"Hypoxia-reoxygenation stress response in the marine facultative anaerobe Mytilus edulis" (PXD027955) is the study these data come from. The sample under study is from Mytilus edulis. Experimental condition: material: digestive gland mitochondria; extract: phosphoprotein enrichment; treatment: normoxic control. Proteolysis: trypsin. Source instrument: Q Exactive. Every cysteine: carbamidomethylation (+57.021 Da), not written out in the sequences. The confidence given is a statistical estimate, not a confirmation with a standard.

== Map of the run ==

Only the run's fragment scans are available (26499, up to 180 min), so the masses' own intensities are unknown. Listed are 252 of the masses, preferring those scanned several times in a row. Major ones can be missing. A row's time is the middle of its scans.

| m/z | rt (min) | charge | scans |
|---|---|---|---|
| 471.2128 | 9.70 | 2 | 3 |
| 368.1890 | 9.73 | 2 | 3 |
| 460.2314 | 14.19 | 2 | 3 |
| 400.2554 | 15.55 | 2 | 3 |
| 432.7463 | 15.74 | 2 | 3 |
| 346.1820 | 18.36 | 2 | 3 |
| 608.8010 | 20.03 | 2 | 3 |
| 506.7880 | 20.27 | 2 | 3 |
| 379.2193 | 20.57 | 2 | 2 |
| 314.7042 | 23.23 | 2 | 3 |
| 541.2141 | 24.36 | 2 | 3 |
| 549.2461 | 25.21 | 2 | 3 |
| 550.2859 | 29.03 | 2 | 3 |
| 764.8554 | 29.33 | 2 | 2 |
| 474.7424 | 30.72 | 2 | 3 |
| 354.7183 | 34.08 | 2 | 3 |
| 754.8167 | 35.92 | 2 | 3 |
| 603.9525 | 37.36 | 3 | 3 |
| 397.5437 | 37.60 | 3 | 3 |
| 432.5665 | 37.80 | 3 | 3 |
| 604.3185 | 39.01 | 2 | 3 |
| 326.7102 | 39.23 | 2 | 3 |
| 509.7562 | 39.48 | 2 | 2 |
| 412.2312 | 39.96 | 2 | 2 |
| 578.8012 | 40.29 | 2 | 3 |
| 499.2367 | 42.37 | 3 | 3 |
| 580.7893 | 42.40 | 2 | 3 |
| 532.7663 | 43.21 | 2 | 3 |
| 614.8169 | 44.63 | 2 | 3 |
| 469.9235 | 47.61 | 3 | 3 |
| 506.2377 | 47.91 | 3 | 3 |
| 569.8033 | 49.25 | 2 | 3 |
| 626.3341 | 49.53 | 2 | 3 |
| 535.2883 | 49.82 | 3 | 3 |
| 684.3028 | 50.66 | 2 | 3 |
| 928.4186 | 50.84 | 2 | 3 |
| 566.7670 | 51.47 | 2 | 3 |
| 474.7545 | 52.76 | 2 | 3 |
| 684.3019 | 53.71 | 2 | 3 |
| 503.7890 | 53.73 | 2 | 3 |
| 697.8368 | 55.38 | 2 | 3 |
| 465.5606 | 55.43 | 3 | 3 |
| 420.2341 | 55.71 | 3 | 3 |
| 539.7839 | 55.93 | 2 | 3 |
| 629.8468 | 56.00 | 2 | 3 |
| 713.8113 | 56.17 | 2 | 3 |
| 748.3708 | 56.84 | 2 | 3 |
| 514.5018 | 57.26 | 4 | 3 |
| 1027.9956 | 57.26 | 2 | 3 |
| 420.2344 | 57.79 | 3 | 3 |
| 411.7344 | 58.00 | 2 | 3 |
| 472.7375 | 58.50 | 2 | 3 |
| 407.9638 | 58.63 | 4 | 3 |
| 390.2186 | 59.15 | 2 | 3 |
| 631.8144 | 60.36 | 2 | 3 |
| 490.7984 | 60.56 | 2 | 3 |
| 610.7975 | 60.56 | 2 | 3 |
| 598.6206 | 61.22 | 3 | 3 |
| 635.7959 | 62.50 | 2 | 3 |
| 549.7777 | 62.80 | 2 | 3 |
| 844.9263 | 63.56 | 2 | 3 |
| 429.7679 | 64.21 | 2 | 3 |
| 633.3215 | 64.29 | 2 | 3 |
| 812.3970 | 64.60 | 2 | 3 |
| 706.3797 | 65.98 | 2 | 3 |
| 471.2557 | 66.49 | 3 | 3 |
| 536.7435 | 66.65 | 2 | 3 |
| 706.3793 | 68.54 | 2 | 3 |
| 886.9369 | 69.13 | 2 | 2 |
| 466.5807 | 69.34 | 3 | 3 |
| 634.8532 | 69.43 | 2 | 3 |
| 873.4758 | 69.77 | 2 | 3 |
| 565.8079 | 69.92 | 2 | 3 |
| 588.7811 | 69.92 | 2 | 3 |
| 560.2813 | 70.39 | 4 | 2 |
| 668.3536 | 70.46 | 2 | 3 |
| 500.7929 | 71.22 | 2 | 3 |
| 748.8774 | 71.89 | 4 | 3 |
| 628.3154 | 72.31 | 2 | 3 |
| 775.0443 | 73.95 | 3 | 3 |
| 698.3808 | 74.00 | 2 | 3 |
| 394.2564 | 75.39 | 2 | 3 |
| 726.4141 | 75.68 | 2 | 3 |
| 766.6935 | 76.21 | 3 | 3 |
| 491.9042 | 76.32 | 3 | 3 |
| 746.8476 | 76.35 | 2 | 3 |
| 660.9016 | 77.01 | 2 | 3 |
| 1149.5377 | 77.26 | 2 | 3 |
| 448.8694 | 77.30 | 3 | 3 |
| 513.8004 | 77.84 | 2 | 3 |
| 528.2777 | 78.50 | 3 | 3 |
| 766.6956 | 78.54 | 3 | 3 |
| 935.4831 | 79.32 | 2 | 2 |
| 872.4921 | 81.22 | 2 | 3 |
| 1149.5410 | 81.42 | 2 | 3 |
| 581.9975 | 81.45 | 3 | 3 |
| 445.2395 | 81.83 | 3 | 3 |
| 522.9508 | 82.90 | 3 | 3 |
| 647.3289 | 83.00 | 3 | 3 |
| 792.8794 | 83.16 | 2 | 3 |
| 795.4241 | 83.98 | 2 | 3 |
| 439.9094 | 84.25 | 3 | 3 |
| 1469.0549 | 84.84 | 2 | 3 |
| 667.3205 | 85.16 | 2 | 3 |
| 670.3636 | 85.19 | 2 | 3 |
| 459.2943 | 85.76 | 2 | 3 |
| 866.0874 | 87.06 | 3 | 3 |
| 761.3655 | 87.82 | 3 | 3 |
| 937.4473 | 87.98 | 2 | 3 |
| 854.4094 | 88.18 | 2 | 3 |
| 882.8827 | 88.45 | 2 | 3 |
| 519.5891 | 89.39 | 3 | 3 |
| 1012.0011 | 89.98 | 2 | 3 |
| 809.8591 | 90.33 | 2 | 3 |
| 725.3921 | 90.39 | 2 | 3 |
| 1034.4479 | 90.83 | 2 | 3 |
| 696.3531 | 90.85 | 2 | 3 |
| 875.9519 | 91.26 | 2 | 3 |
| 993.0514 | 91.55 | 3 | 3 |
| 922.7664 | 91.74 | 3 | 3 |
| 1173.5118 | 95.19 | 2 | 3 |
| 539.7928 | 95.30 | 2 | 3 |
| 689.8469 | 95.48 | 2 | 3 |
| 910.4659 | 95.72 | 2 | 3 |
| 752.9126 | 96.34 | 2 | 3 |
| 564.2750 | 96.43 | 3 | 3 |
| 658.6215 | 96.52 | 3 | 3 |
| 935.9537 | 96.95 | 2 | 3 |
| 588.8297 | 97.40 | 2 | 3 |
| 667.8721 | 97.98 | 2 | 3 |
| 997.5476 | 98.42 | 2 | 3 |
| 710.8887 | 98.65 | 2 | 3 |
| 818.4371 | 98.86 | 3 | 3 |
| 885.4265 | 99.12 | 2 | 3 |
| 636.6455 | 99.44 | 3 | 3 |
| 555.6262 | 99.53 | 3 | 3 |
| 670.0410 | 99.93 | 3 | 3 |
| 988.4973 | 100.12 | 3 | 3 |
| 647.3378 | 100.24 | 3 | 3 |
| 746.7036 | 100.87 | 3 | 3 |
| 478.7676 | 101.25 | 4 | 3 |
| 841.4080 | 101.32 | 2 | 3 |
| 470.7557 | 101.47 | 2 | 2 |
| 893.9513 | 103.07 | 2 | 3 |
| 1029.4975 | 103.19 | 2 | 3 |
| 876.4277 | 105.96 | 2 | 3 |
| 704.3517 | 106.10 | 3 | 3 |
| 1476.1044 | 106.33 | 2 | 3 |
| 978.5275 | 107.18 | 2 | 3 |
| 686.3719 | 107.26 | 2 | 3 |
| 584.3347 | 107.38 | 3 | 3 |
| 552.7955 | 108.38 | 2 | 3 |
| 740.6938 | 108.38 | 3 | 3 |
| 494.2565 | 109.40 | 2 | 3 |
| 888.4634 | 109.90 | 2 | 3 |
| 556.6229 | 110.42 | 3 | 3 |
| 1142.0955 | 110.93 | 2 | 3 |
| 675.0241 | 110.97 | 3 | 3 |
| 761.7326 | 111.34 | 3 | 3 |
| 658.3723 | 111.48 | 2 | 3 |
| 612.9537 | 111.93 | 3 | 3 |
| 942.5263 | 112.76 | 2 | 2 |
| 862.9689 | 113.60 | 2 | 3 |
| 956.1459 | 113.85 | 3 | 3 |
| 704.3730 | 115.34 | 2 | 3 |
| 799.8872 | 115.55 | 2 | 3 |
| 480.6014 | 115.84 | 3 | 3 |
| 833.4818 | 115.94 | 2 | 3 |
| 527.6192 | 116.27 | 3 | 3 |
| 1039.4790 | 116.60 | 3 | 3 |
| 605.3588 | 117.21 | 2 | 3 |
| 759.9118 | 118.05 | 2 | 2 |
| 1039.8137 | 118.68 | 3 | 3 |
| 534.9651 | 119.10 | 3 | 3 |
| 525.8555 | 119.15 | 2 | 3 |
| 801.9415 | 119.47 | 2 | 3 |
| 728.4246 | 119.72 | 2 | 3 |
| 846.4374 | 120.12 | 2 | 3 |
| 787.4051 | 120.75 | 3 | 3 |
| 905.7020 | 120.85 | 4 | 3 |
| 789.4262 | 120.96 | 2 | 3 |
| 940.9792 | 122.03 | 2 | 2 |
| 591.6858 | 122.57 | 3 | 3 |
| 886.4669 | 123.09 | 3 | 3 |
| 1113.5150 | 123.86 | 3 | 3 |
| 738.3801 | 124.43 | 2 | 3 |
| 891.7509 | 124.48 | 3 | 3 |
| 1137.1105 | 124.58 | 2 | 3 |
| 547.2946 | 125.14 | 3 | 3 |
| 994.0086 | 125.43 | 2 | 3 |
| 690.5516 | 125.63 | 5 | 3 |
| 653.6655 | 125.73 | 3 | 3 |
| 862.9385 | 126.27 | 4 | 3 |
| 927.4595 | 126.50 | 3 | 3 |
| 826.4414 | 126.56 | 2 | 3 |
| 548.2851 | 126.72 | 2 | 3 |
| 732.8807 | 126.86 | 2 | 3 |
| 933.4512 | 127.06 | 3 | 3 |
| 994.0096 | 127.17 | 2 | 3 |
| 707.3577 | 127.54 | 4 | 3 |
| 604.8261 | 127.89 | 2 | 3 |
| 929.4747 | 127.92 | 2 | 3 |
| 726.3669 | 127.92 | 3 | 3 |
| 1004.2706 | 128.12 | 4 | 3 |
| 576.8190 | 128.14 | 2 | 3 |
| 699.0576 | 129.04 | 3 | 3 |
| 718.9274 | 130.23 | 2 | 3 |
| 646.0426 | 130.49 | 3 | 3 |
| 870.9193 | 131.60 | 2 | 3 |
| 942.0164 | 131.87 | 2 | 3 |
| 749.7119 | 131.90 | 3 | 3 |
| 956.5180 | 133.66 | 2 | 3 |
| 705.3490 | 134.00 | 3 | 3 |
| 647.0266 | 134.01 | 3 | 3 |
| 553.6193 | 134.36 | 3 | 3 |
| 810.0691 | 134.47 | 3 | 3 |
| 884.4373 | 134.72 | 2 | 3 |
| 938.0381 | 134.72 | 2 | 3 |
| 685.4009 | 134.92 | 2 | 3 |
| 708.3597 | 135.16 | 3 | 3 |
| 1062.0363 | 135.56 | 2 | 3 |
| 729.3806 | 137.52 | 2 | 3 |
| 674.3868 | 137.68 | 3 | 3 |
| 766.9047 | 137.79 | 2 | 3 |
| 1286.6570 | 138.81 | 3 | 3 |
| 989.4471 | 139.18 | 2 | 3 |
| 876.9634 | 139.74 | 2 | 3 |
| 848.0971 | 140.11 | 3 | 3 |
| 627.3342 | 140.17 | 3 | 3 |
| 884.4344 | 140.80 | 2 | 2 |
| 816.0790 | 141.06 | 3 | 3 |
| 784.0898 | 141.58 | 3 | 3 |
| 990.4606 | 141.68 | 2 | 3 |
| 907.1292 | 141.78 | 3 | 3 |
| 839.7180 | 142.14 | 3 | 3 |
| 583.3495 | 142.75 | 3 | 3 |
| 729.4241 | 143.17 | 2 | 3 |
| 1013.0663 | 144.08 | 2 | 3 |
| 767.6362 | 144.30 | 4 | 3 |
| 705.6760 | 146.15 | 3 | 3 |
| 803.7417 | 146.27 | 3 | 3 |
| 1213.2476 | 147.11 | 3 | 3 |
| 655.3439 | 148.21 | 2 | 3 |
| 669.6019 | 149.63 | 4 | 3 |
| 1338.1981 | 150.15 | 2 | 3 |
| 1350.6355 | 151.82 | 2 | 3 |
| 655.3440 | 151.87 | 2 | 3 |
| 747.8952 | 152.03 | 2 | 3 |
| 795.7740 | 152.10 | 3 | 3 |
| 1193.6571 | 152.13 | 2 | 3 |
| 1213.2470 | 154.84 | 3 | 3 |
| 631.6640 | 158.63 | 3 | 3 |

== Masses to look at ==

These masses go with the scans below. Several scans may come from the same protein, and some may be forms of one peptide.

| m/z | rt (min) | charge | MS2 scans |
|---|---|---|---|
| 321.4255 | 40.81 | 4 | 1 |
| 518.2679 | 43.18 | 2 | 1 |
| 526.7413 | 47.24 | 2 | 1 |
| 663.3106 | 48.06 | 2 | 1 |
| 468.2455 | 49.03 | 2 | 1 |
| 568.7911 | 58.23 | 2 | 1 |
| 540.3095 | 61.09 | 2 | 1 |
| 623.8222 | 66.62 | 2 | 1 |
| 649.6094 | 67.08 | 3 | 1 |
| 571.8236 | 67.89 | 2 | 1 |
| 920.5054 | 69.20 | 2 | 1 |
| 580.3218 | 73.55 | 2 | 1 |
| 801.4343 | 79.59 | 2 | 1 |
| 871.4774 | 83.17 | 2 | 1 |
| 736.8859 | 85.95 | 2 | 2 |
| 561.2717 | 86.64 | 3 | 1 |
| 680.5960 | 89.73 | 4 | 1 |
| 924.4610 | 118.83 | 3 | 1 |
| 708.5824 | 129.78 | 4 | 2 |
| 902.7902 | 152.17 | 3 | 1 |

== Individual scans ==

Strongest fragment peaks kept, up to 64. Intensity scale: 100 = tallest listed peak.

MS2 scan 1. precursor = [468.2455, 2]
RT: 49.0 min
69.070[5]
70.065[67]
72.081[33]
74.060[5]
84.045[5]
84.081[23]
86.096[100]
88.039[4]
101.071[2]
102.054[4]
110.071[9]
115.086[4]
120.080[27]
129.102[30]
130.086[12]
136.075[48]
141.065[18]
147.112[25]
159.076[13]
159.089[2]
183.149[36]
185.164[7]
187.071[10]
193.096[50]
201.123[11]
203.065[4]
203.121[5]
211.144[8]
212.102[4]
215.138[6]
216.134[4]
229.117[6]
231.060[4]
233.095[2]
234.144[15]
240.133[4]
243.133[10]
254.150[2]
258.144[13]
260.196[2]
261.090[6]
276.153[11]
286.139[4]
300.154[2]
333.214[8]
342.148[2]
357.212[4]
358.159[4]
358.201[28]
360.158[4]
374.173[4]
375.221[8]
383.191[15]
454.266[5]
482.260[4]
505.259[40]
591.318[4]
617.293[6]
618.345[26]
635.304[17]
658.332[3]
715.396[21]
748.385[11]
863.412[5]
Peak labels:
147.112: y1+
234.144: y2+
333.214: y3+
505.259: y5+
618.345: y6+
715.396: y7+
358.201: y7++
129.102: y1-H2O+
130.086: y1-NH3+
216.134: y2-H2O+
193.096: a2+
183.149: int(PI-CO)
211.144: int(PI)
286.139: int(IGD)
383.191: int(PIGD)
482.260: int(PIGDV)
70.065: P immonium
72.081: V immonium
84.081: K-NH3 immonium
86.096: L/I immonium
88.039: D immonium
136.075: Y immonium
Top hit: GYPIGDVSK
Match confidence: 99%

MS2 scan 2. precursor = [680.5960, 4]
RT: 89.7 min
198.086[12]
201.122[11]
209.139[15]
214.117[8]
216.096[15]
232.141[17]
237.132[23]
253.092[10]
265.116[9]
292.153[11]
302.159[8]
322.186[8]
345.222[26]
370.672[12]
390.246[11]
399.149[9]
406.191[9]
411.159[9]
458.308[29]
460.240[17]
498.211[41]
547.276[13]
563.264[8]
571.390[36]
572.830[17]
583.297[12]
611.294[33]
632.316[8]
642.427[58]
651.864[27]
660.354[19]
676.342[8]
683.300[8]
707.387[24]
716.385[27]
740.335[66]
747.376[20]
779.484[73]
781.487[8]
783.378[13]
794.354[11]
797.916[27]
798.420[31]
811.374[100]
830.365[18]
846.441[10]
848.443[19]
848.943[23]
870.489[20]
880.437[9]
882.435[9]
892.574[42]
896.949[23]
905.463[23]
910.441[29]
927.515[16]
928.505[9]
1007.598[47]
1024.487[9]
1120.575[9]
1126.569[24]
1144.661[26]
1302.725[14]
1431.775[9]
Peak labels:
232.141: y2+
345.222: y3+
458.308: y4+
571.390: y5+
642.427: y6+
779.484: y7+
390.246: y7++
892.574: y8+
1007.598: y9+
1144.661: y10+
572.830: y10++
1302.725: y12+
651.864: y12++
1431.775: y13+
716.385: y13++
797.916: y14++
848.443: y15++
905.463: y16++
237.132: b2+
498.211: b4+
611.294: b5+
740.335: b6+
370.672: b6++
811.374: b7+
406.191: b7++
910.441: b8+
1024.487: b9+
563.264: b10++
707.387: y13-H2O++
896.949: y16-NH3++
747.376: b7-CH4SO+
794.354: b7-NH3+
846.441: b8-CH4SO+
209.139: a2+
583.297: a5+
783.378: a7+
676.342: precursor-NH3++++
198.086: int(NT-H2O)
214.117: int(VN)
216.096: int(NT)
253.092: int(HD)
265.116: int(TY)
322.186: int(IHA)
411.159: int(GTHD)
798.420: y14++ iso1
848.943: y15++ iso1
Top hit: HVM[Oxidation]NLEAVNTYEGTHDIHALILGR
Match confidence: 99%

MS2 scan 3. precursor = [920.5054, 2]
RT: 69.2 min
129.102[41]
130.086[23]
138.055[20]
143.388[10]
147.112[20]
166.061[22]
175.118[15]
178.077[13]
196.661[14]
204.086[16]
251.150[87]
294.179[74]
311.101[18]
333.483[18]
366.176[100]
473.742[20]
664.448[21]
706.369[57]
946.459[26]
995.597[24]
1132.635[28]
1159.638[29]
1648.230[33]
Peak labels:
147.112: y1+
294.179: y2+
1132.635: y10+
251.150: b2+
366.176: b3+
946.459: b8+
473.742: b8++
129.102: y1-H2O+
130.086: y1-NH3+
Top hit: IHDLTQHTIVTSTVFK
Match confidence: 90%

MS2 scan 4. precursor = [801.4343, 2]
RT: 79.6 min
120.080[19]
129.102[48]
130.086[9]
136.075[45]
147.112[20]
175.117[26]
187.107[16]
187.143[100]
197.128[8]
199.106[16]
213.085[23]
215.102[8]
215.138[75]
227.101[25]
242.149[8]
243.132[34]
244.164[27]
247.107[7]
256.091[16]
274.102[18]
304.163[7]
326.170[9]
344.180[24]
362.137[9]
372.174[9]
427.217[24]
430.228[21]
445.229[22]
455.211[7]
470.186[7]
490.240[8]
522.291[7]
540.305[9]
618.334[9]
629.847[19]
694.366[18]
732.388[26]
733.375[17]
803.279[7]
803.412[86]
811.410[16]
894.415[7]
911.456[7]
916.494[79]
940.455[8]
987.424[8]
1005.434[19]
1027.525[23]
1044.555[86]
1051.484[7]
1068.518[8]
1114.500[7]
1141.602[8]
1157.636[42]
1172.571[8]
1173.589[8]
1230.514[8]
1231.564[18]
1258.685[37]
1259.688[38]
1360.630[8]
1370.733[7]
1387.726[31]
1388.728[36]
Peak labels:
175.117: y1+
304.163: y2+
490.240: y3+
618.334: y4+
803.412: y6+
916.494: y7+
1044.555: y8+
1157.636: y9+
1258.685: y10+
629.847: y10++
1387.726: y11+
694.366: y11++
215.138: b2+
344.180: b3+
445.229: b4+
1027.525: y8-NH3+
197.128: b2-H2O+
326.170: b3-H2O+
427.217: b4-H2O+
540.305: b5-H2O+
187.143: a2+
242.149: int(LQ)
243.132: int(LE)
1259.688: y10+ iso1
1388.728: y11+ iso1
Top hit: TLETLQIANKWER
Match confidence: 99%

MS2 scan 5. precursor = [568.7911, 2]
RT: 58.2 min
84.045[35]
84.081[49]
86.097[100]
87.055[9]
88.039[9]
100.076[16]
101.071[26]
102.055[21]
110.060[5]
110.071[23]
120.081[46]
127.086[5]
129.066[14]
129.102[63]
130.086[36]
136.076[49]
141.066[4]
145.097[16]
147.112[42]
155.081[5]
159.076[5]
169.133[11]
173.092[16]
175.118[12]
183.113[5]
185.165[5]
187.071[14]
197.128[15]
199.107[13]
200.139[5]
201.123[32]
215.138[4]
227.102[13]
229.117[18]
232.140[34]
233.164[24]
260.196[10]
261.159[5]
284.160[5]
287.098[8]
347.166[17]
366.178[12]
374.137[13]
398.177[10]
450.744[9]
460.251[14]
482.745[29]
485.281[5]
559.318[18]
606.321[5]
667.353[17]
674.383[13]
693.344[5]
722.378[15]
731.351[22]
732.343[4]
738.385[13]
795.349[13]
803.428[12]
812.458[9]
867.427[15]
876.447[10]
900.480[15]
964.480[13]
Peak labels:
147.112: y1+
260.196: y2+
738.385: y6+
867.427: y7+
964.480: y8+
482.745: y8++
173.092: b2+
129.102: y1-H2O+
130.086: y1-NH3+
674.383: y6-CH4SO+
803.428: y7-CH4SO+
900.480: y8-CH4SO+
450.744: y8-CH4SO++
155.081: b2-H2O+
145.097: a2+
374.137: int(PEM[Oxidation])
84.045: E-H2O immonium
84.081: K-NH3 immonium
86.097: L/I immonium
102.055: E immonium
Top hit: ATPEM[Oxidation]ISMIK
Match confidence: 55%
Could also be: ATPEMISM[Oxidation]IK, 30%

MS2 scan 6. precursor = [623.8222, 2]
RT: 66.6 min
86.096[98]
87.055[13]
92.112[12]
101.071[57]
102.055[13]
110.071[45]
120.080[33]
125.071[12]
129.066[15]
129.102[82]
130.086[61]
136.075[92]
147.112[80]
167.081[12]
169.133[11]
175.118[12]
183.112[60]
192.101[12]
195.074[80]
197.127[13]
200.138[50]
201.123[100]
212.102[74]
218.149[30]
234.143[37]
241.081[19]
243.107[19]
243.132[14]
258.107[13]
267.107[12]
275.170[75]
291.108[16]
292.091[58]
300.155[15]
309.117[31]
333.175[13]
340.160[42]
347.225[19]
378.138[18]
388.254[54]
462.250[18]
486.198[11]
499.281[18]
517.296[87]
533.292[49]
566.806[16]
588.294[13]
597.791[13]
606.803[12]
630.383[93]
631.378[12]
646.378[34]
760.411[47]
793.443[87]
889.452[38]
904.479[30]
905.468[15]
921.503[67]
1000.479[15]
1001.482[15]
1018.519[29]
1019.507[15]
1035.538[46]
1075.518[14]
Peak labels:
147.112: y1+
218.149: y2+
275.170: y3+
388.254: y4+
517.296: y5+
630.383: y6+
793.443: y7+
921.503: y8+
1035.538: y9+
566.806: y10++
212.102: b2+
129.102: y1-H2O+
130.086: y1-NH3+
200.138: y2-H2O+
201.123: y2-NH3+
499.281: y5-H2O+
904.479: y8-NH3+
1018.519: y9-NH3+
195.074: b2-NH3+
309.117: b3-NH3+
87.055: a1+
129.066: int(GA)
243.107: int(NQ)
243.132: int(LE)
300.155: int(ELG)
340.160: int(PNQ)
86.096: L/I immonium
101.071: Q immonium
102.055: E immonium
136.075: Y immonium
Top hit: NPNQYLELGAK
Match confidence: 99%

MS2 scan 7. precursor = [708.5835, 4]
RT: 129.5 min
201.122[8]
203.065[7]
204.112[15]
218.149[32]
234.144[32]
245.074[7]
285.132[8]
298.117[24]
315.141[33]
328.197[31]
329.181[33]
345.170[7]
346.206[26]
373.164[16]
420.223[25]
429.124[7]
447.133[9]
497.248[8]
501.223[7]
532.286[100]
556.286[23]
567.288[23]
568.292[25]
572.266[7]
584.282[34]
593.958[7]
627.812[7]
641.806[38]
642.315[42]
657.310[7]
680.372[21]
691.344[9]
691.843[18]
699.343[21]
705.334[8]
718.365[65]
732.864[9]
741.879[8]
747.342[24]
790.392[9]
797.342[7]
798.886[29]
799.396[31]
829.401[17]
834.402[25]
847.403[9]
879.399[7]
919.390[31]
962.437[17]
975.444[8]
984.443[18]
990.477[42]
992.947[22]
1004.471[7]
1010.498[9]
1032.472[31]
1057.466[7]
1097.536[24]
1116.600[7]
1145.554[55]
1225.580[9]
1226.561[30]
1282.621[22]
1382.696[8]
Peak labels:
218.149: y2+
346.206: y3+
532.286: y4+
718.365: y5+
847.403: y6+
962.437: y7+
584.282: b5+
747.342: b6+
919.390: b8+
1032.472: b9+
1145.554: b10+
1282.621: b11+
641.806: b11++
691.344: b12++
741.879: b13++
798.886: b14++
834.402: b15++
992.947: b18++
1057.466: b19++
201.122: y2-NH3+
328.197: y3-H2O+
329.181: y3-NH3+
829.401: y6-H2O+
732.864: b13-H2O++
984.443: b18-NH3++
556.286: a5+
1004.471: a9+
203.065: int(SD)
245.074: int(DE)
285.132: int(FH)
315.141: int(WQ)
345.170: int(WW-CO)
373.164: int(WW)
447.133: int(SDDE)
501.223: int(WWQ)
Top hit: GLEFHYGDILHVTNASDDEWWQAK
Match confidence: 99%

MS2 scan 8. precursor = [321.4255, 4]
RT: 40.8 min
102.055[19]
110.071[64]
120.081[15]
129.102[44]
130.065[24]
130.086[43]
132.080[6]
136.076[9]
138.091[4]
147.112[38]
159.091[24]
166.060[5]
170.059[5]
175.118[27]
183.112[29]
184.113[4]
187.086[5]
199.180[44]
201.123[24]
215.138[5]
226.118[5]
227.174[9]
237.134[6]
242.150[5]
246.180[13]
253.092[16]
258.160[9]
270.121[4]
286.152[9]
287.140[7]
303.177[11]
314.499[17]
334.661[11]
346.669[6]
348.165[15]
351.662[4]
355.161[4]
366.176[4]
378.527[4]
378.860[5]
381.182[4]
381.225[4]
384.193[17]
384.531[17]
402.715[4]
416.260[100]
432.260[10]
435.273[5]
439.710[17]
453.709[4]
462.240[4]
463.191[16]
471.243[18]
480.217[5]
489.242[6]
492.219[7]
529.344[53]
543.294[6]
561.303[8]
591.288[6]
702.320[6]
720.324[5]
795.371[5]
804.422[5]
Peak labels:
147.112: y1+
246.180: y2+
432.260: y3+
561.303: y4+
804.422: y6+
402.715: y6++
471.243: y7++
314.499: y7+++
129.102: y1-H2O+
130.086: y1-NH3+
543.294: y4-H2O+
462.240: y7-H2O++
215.138: a2+
348.165: int(EVH-H2O)
366.176: int(EVH)
102.055: E immonium
110.071: H immonium
159.091: W immonium
Top hit: LEVHDKEWVK
Match confidence: 99%

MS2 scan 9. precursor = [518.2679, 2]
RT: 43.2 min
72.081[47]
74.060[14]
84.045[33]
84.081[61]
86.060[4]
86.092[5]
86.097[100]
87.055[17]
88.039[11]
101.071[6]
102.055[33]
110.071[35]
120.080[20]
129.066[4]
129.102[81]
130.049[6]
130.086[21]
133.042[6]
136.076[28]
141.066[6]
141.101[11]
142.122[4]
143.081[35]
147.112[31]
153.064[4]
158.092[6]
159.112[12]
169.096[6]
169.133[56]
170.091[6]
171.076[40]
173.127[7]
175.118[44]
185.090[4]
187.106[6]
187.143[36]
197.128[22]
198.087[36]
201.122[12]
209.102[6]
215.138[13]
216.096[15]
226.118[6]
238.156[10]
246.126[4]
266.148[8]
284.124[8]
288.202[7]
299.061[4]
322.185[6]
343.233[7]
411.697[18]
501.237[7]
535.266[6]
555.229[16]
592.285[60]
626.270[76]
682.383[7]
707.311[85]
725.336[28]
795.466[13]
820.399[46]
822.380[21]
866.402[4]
Peak labels: none
Top hit: unidentified

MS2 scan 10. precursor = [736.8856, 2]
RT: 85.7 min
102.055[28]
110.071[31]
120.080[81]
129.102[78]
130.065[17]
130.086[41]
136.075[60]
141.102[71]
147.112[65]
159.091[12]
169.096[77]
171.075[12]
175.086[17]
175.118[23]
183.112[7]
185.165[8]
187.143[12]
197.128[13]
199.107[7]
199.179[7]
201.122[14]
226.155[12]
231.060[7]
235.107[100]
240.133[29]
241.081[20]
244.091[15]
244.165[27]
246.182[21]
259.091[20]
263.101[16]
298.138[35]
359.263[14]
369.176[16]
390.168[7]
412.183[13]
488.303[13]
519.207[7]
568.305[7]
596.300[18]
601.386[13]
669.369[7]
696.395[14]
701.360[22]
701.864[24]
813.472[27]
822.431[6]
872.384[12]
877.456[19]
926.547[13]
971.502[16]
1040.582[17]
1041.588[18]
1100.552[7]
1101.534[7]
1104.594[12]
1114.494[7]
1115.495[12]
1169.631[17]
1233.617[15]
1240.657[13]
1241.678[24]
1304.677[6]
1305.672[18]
Peak labels:
147.112: y1+
246.182: y2+
359.263: y3+
488.303: y4+
601.386: y5+
877.456: y7+
1104.594: y9+
1233.617: y10+
1304.677: y11+
701.360: y12++
169.096: b2+
240.133: b3+
369.176: b4+
596.300: b6+
872.384: b8+
1114.494: b10+
129.102: y1-H2O+
130.086: y1-NH3+
813.472: y7-CH4SO+
926.547: y8-CH4SO+
1169.631: y10-CH4SO+
669.369: y12-CH4SO++
141.102: a2+
568.305: a6+
298.138: int(PAE)
390.168: int(IM[Oxidation]E)
412.183: int(PAEN)
519.207: int(M[Oxidation]ELE)
102.055: E immonium
701.864: y12++ iso1
Top hit: APAENIM[Oxidation]ELELVK
Match confidence: 99%

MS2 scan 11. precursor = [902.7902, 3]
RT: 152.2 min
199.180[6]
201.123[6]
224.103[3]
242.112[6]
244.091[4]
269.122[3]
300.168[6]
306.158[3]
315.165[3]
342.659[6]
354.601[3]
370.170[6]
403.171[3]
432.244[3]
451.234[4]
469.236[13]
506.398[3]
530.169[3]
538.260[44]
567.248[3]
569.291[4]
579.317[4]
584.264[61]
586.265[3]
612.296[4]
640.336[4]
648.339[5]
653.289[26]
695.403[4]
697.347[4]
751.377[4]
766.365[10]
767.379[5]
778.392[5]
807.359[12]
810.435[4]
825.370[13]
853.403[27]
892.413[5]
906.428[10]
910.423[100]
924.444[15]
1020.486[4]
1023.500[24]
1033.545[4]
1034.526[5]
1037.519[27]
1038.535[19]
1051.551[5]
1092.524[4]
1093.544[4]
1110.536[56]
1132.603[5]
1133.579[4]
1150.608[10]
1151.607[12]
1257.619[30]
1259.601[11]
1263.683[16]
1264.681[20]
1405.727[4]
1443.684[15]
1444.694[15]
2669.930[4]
Peak labels:
451.234: y3+
538.260: y4+
653.289: y5+
766.365: y6+
853.403: y7+
910.423: y8+
1023.500: y9+
1110.536: y10+
1257.619: y11+
1443.684: y12+
695.403: b7+
810.435: b8+
1051.551: b11+
1150.608: b12+
1263.683: b13+
892.413: y8-H2O+
1092.524: y10-H2O+
579.317: b6-NH3+
1033.545: b11-H2O+
1034.526: b11-NH3+
1132.603: b12-H2O+
1133.579: b12-NH3+
199.180: a2+
201.123: int(SI)
224.103: int(PGS-H2O)
242.112: int(PGS)
300.168: int(LW)
315.165: int(SQV)
370.170: int(PGSQ)
469.236: int(PGSQV)
584.264: int(PGSQVD)
1151.607: b12+ iso1
1264.681: b13+ iso1
1444.694: y12+ iso1
Top hit: LLPGSQVDPGSVLWFSIGSIDSFER
Match confidence: 90%

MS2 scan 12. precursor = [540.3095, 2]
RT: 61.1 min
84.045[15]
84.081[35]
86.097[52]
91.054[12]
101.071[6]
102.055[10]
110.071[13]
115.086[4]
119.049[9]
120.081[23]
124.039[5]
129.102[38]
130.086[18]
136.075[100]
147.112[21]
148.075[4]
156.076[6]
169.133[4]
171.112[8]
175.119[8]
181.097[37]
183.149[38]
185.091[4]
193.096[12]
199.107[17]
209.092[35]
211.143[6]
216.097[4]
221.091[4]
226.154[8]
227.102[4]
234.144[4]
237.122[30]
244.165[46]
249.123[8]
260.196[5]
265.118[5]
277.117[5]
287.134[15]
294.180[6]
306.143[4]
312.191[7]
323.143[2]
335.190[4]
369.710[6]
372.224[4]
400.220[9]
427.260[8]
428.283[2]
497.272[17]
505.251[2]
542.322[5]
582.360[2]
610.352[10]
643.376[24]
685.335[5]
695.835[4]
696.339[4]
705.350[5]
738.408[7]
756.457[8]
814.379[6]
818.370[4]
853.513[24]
Peak labels:
147.112: y1+
244.165: y2+
428.283: y4+
542.322: y5+
643.376: y6+
756.457: y7+
853.513: y8+
427.260: y8++
227.102: b2+
129.102: y1-H2O+
130.086: y1-NH3+
226.154: y2-H2O+
209.092: b2-H2O+
306.143: b3-H2O+
705.350: b7-H2O+
102.055: a1+
199.107: a2+
287.134: int(TNA)
294.180: int(PIT-H2O)
312.191: int(PIT)
400.220: int(ITNA)
497.272: int(PITNA)
610.352: int(PITNAL)
84.045: E-H2O immonium
84.081: K-NH3 immonium
86.097: L/I immonium
Top hit: EPPITNALPK
Match confidence: 99%

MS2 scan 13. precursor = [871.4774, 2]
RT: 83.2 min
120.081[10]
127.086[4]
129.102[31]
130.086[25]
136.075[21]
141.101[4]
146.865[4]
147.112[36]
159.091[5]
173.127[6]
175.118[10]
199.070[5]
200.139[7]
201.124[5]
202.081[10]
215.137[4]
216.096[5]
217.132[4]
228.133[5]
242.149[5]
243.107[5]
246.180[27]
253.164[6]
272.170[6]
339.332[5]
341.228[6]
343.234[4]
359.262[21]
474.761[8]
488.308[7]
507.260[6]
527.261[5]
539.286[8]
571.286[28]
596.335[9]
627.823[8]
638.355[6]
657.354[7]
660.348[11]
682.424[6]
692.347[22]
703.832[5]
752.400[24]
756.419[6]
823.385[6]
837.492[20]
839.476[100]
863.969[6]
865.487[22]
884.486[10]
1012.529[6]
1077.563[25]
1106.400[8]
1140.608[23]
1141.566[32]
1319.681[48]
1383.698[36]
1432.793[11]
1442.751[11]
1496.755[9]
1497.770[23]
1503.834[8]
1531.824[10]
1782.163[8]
Compared with scan 10, this peptide measures about 269.18 Da heavier. Shared peaks include that scan's y1+, y2+, y3+ and y4+. Shifted by that mass: scan 10's b4+ to 638.355 (b6+ here), b6+ to 865.487 (b8+ here), b8+ to 1141.566 (b10+ here), b10+ to 1383.698 (b12+ here).
Peak labels:
147.112: y1+
246.180: y2+
359.262: y3+
488.308: y4+
341.228: b3+
638.355: b6+
752.400: b7+
865.487: b8+
1012.529: b9+
1141.566: b10+
571.286: b10++
627.823: b11++
1383.698: b12+
692.347: b12++
1496.755: b13+
129.102: y1-H2O+
130.086: y1-NH3+
253.164: b2-NH3+
1077.563: b10-CH4SO+
1319.681: b12-CH4SO+
837.492: a8+
839.476: precursor-CH4SO++
Top hit: LRAPAENIM[Oxidation]ELELVK
Match confidence: 99%

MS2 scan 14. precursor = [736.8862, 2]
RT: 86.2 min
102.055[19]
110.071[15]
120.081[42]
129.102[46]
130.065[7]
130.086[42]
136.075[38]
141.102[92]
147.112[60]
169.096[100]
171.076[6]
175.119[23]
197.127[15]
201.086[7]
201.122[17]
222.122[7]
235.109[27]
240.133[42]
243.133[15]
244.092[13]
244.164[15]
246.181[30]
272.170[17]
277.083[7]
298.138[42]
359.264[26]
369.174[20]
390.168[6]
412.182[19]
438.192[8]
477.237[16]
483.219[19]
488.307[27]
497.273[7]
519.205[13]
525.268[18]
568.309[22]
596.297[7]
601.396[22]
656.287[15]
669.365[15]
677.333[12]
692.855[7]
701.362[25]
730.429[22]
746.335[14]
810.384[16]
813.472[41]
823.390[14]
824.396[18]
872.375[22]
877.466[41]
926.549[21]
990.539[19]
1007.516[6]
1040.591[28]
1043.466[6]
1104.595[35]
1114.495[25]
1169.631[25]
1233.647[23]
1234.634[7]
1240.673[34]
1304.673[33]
Same precursor as scan 10. Recurring here: that scan's y2+, y3+, y4+, y5+, y7+, y9+, y11+ and y12++.
Peak labels:
147.112: y1+
246.181: y2+
359.264: y3+
488.307: y4+
601.396: y5+
730.429: y6+
877.466: y7+
990.539: y8+
1104.595: y9+
1233.647: y10+
1304.673: y11+
701.362: y12++
169.096: b2+
240.133: b3+
369.174: b4+
483.219: b5+
596.297: b6+
872.375: b8+
1114.495: b10+
129.102: y1-H2O+
130.086: y1-NH3+
813.472: y7-CH4SO+
926.549: y8-CH4SO+
1040.591: y9-CH4SO+
1169.631: y10-CH4SO+
1240.673: y11-CH4SO+
669.365: y12-CH4SO++
692.855: y12-NH3++
222.122: b3-H2O+
141.102: a2+
568.309: a6+
201.086: int(AE)
243.133: int(EL)
244.092: int(EN)
277.083: int(M[Oxidation]E)
298.138: int(PAE)
390.168: int(IM[Oxidation]E)
412.182: int(PAEN)
525.268: int(PAENI)
102.055: E immonium
Top hit: APAENIM[Oxidation]ELELVK
Match confidence: 99%

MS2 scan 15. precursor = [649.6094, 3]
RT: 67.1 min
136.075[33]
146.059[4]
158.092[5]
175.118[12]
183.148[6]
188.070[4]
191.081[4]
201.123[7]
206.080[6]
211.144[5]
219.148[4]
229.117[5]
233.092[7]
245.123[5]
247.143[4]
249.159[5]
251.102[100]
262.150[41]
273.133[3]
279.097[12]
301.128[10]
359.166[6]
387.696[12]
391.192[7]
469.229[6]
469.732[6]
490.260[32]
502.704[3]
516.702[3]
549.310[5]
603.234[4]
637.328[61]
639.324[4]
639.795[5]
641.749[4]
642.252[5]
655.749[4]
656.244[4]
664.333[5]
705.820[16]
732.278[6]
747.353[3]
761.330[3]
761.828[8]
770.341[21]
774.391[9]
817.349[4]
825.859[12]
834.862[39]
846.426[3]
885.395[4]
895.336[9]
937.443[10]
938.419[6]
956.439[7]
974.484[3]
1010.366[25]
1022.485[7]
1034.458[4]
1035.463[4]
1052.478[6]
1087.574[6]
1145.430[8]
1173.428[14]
Peak labels:
175.118: y1+
262.150: y2+
391.192: y3+
490.260: y4+
637.328: y5+
774.391: y6+
387.696: y6++
937.443: y7+
469.229: y7++
1052.478: y8+
705.820: y11++
770.341: y12++
834.862: y13++
279.097: b2+
895.336: b7+
1010.366: b8+
1173.428: b9+
655.749: b10++
158.092: y1-NH3+
245.123: y2-NH3+
1034.458: y8-H2O+
639.795: y10-NH3++
761.330: y12-H2O++
761.828: y12-NH3++
825.859: y13-H2O++
251.102: a2+
1145.430: a9+
201.123: int(VE-CO)
219.148: int(FV-CO)
229.117: int(VE)
247.143: int(FV)
273.133: int(YH-CO)
301.128: int(YH)
359.166: int(DSR)
136.075: Y immonium
469.732: y7++ iso1
1035.463: y8-H2O+ iso1
Top hit: DYEEDSRDYHFVESR
Match confidence: 99%

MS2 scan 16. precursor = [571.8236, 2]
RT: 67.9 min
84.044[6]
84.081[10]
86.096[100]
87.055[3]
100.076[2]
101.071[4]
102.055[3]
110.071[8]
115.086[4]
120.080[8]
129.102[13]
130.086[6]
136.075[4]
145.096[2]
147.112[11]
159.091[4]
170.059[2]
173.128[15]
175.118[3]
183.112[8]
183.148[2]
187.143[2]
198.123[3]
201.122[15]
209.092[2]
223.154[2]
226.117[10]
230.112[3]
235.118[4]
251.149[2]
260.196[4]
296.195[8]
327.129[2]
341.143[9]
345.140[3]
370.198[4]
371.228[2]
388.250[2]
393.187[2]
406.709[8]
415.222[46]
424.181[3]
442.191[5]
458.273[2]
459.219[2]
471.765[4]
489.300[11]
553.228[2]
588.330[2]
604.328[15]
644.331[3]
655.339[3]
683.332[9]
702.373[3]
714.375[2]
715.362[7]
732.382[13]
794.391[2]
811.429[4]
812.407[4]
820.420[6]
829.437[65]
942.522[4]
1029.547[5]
Peak labels:
147.112: y1+
260.196: y2+
388.250: y3+
489.300: y4+
604.328: y5+
732.382: y6+
829.437: y7+
415.222: y7++
942.522: y8+
471.765: y8++
1029.547: y9+
201.122: b2+
129.102: y1-H2O+
130.086: y1-NH3+
371.228: y3-NH3+
714.375: y6-H2O+
715.362: y6-NH3+
811.429: y7-H2O+
812.407: y7-NH3+
406.709: y7-NH3++
183.112: b2-H2O+
296.195: b3-H2O+
173.128: a2+
198.123: int(PQ-CO)
226.117: int(PQ)
230.112: int(TQ)
327.129: int(QDT-H2O)
341.143: int(PQD)
345.140: int(QDT)
442.191: int(PQDT)
683.332: int(PQDTQL)
84.044: Q-NH3 immonium
84.081: K-NH3 immonium
86.096: L/I immonium
101.071: Q immonium
Top hit: LSLPQDTQLK
Match confidence: 99%

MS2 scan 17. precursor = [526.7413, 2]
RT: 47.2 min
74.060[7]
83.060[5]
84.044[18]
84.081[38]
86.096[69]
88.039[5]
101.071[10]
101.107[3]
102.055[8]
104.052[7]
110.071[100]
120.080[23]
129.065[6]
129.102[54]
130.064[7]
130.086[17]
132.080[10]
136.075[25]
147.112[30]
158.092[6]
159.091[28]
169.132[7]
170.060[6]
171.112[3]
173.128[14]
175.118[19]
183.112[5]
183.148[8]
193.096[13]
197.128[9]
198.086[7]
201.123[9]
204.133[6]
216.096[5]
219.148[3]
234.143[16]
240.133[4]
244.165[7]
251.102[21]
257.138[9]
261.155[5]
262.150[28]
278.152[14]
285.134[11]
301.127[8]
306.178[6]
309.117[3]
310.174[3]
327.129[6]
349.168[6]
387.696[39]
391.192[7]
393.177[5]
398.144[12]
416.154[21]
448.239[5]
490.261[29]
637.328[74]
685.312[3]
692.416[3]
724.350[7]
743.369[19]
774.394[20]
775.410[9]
Relative to scan 15, the neutral mass is about 894.34 Da lighter. The peaks in common include scan 15's y1+, y2+, y3+, y4+, y5+ and y6++.
Peak labels:
175.118: y1+
262.150: y2+
391.192: y3+
490.261: y4+
637.328: y5+
387.696: y6++
416.154: b3+
158.092: y1-NH3+
398.144: b3-H2O+
88.039: a1+
251.102: a2+
257.138: int(HF-CO)
285.134: int(HF)
301.127: int(YH)
84.044: E-H2O immonium
102.055: E immonium
110.071: H immonium
120.080: F immonium
136.075: Y immonium
Top hit: DYHFVESR
Match confidence: 99%

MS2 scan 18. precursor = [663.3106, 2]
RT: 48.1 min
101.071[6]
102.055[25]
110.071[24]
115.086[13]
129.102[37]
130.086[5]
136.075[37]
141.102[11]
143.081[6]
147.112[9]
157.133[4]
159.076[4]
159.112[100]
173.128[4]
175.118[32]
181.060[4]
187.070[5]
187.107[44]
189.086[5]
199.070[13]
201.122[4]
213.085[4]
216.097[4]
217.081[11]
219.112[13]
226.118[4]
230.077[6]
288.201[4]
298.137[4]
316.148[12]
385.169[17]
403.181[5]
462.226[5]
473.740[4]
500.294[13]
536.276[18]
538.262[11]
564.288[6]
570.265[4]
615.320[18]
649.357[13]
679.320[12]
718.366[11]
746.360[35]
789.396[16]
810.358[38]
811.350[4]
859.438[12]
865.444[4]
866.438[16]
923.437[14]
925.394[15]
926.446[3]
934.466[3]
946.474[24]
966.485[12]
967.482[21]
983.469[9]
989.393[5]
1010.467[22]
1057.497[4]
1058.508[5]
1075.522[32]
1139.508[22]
Peak labels:
175.118: y1+
564.288: y4+
679.320: y5+
810.358: y6+
923.437: y7+
462.226: y7++
1010.467: y8+
1139.508: y9+
570.265: y9++
187.107: b2+
316.148: b3+
403.181: b4+
500.294: y4-CH4SO+
615.320: y5-CH4SO+
746.360: y6-CH4SO+
859.438: y7-CH4SO+
946.474: y8-CH4SO+
1075.522: y9-CH4SO+
538.262: y9-CH4SO++
298.137: b3-H2O+
385.169: b4-H2O+
159.112: a2+
102.055: E immonium
Top hit: SVESIMDM[Oxidation]NKR
Match confidence: 99%

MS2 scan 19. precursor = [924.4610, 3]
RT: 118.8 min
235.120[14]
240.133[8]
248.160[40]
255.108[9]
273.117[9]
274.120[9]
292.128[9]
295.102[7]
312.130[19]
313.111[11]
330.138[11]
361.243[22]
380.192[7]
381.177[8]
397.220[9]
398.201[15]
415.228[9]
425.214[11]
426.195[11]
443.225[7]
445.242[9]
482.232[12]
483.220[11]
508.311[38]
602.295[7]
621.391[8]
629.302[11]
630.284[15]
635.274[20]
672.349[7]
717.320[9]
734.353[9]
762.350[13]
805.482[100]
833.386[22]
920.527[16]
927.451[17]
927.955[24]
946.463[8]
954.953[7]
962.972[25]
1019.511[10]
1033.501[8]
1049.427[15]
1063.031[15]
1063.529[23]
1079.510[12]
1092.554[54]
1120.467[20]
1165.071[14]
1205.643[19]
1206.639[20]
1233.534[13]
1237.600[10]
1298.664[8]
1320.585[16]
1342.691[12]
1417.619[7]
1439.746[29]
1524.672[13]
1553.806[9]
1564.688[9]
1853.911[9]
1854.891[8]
Peak labels:
248.160: y2+
361.243: y3+
508.311: y4+
621.391: y5+
805.482: y7+
1092.554: y10+
1205.643: y11+
1342.691: y12+
1439.746: y13+
1553.806: y14+
1853.911: y18+
927.451: y18++
962.972: y19++
1019.511: y20++
1063.031: y21++
1165.071: y23++
273.117: b3+
330.138: b4+
443.225: b5+
734.353: b8+
255.108: b3-H2O+
312.130: b4-H2O+
313.111: b4-NH3+
425.214: b5-H2O+
426.195: b5-NH3+
482.232: b6-H2O+
483.220: b6-NH3+
629.302: b7-H2O+
630.284: b7-NH3+
717.320: b8-NH3+
415.228: a5+
235.120: int(PH)
274.120: int(GFS-H2O)
292.128: int(GFS)
445.242: int(PSIF)
635.274: int(PHIGDD)
927.955: y18++ iso1
1063.529: y21++ iso1
1206.639: y11+ iso1
Top hit: GNTGLGFSIAGGADNPHIGDDPSIFITK
Match confidence: 99%

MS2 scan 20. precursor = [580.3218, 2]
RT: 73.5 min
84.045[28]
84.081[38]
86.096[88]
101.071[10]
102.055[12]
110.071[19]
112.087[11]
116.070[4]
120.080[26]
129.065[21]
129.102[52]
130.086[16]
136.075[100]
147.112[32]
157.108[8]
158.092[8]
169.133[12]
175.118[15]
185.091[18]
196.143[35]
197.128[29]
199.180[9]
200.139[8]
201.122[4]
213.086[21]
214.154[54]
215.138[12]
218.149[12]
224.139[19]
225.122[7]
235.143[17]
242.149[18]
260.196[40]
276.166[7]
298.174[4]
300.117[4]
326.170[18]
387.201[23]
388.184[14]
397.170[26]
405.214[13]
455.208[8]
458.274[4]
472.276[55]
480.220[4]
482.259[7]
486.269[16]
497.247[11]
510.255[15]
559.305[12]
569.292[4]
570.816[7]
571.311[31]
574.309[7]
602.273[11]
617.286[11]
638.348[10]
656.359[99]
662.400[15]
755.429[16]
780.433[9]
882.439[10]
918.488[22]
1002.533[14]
Peak labels:
147.112: y1+
260.196: y2+
472.276: y4+
559.305: y5+
656.359: y6+
755.429: y7+
918.488: y8+
242.149: b2+
405.214: b3+
129.102: y1-H2O+
130.086: y1-NH3+
638.348: y6-H2O+
224.139: b2-H2O+
225.122: b2-NH3+
387.201: b3-H2O+
388.184: b3-NH3+
486.269: b4-H2O+
882.439: b8-H2O+
101.071: a1+
214.154: a2+
571.311: precursor-H2O++
169.133: int(VP-CO)
185.091: int(PS)
197.128: int(VP)
213.086: int(PD)
300.117: int(SPD)
326.170: int(PDI)
397.170: int(PSPD)
510.255: int(PSPDI)
84.045: Q-NH3 immonium
84.081: K-NH3 immonium
86.096: L/I immonium
136.075: Y immonium
Top hit: QIYVPSPDIK
Match confidence: 99%

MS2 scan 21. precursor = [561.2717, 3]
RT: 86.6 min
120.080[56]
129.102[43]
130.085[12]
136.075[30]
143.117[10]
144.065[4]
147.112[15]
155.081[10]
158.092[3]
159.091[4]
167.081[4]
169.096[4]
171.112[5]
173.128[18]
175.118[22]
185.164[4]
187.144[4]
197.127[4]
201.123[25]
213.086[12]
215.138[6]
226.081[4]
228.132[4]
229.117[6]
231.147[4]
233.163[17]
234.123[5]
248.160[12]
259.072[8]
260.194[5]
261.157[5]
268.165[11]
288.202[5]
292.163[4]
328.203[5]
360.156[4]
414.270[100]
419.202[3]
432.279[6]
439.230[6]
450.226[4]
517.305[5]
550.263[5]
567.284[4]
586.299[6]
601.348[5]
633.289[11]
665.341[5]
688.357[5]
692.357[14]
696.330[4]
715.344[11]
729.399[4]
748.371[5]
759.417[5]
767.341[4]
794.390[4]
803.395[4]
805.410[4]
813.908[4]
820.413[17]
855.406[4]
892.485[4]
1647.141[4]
Peak labels:
147.112: y1+
260.194: y2+
414.270: y4+
692.357: y6+
820.413: y8+
292.163: b2+
439.230: b3+
586.299: b4+
715.344: b5+
129.102: y1-H2O+
130.085: y1-NH3+
803.395: y8-NH3+
143.117: int(GL-CO)
155.081: int(PG)
171.112: int(GL)
213.086: int(DP)
268.165: int(PGL)
120.080: F immonium
136.075: Y immonium
Top hit: KYFFEM[Oxidation]GAYDPGLK
Match confidence: 99%

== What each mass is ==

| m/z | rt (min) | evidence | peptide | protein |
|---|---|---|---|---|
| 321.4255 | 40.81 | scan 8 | LEVHDKEWVK | AFG3 (A0A8S3TA38) |
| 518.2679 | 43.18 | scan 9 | unlabelled | - |
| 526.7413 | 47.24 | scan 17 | DYHFVESR | DLG1 (A0A8S3RHZ5) |
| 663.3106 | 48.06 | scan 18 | SVESIMDM[Oxidation]NKR | DLG1 (A0A8S3RHZ5) |
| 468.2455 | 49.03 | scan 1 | GYPIGDVSK | Polypeptide N-acetylgalactosaminyltransferase (A0A8S3T3A1) |
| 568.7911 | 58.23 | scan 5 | ATPEM[Oxidation]ISMIK (site uncertain) | glutaryl-CoA dehydrogenase (ETF) (A0A8S3SK48) |
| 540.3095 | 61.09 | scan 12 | EPPITNALPK | DLG1 (A0A8S3RHZ5) |
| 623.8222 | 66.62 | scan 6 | NPNQYLELGAK | AFG3 (A0A8S3TA38) |
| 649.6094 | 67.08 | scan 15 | DYEEDSRDYHFVESR | DLG1 (A0A8S3RHZ5) |
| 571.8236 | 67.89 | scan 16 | LSLPQDTQLK | DLG1 (A0A8S3RHZ5) |
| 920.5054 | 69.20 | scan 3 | IHDLTQHTIVTSTVFK | CAPN5 (A0A8S3U057) |
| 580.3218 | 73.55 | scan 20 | QIYVPSPDIK | AFG3 (A0A8S3TA38) |
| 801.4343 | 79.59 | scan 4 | TLETLQIANKWER | DLG1 (A0A8S3RHZ5) |
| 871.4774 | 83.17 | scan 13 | LRAPAENIM[Oxidation]ELELVK | DLG1 (A0A8S3RHZ5) |
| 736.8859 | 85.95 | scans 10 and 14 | APAENIM[Oxidation]ELELVK | DLG1 (A0A8S3RHZ5) |
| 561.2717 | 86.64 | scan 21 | KYFFEM[Oxidation]GAYDPGLK | Polypeptide N-acetylgalactosaminyltransferase (A0A8S3T3A1) |
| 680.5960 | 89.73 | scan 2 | HVM[Oxidation]NLEAVNTYEGTHDIHALILGR | glutaryl-CoA dehydrogenase (ETF) (A0A8S3SK48) |
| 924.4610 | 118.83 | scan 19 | GNTGLGFSIAGGADNPHIGDDPSIFITK | DLG1 (A0A8S3RHZ5) |
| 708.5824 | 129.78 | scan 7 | GLEFHYGDILHVTNASDDEWWQAK | DLG1 (A0A8S3RHZ5) |
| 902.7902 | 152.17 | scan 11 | LLPGSQVDPGSVLWFSIGSIDSFER | AFG3 (A0A8S3TA38) |

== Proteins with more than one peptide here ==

- Scans 1 and 21: 2 peptides of Polypeptide N-acetylgalactosaminyltransferase (MEDL_39365, A0A8S3T3A1). These scans cover residues 355-368 and 447-455 of its 616 residues.
- Scans 2 and 5: 2 peptides of glutaryl-CoA dehydrogenase (ETF) (MEDL_34585, A0A8S3SK48). These scans cover residues 362-371 and 403-426 of its 437 residues.
- Scans 4, 7, 10, 12, 13, 14, 15, 16, 17, 18 and 19: 10 peptides of DLG1 (MEDL_20733, A0A8S3RHZ5). These scans cover residues 22-31, 71-93, 188-215, 268-282, 563-586, 734-748 and 816-826 of its 886 residues.
- Scans 6, 8, 11 and 20: 4 peptides of AFG3 (MEDL_41288, A0A8S3TA38). These scans cover residues 1434-1443, 1446-1470, 1575-1585 and 1718-1727 of its 1880 residues.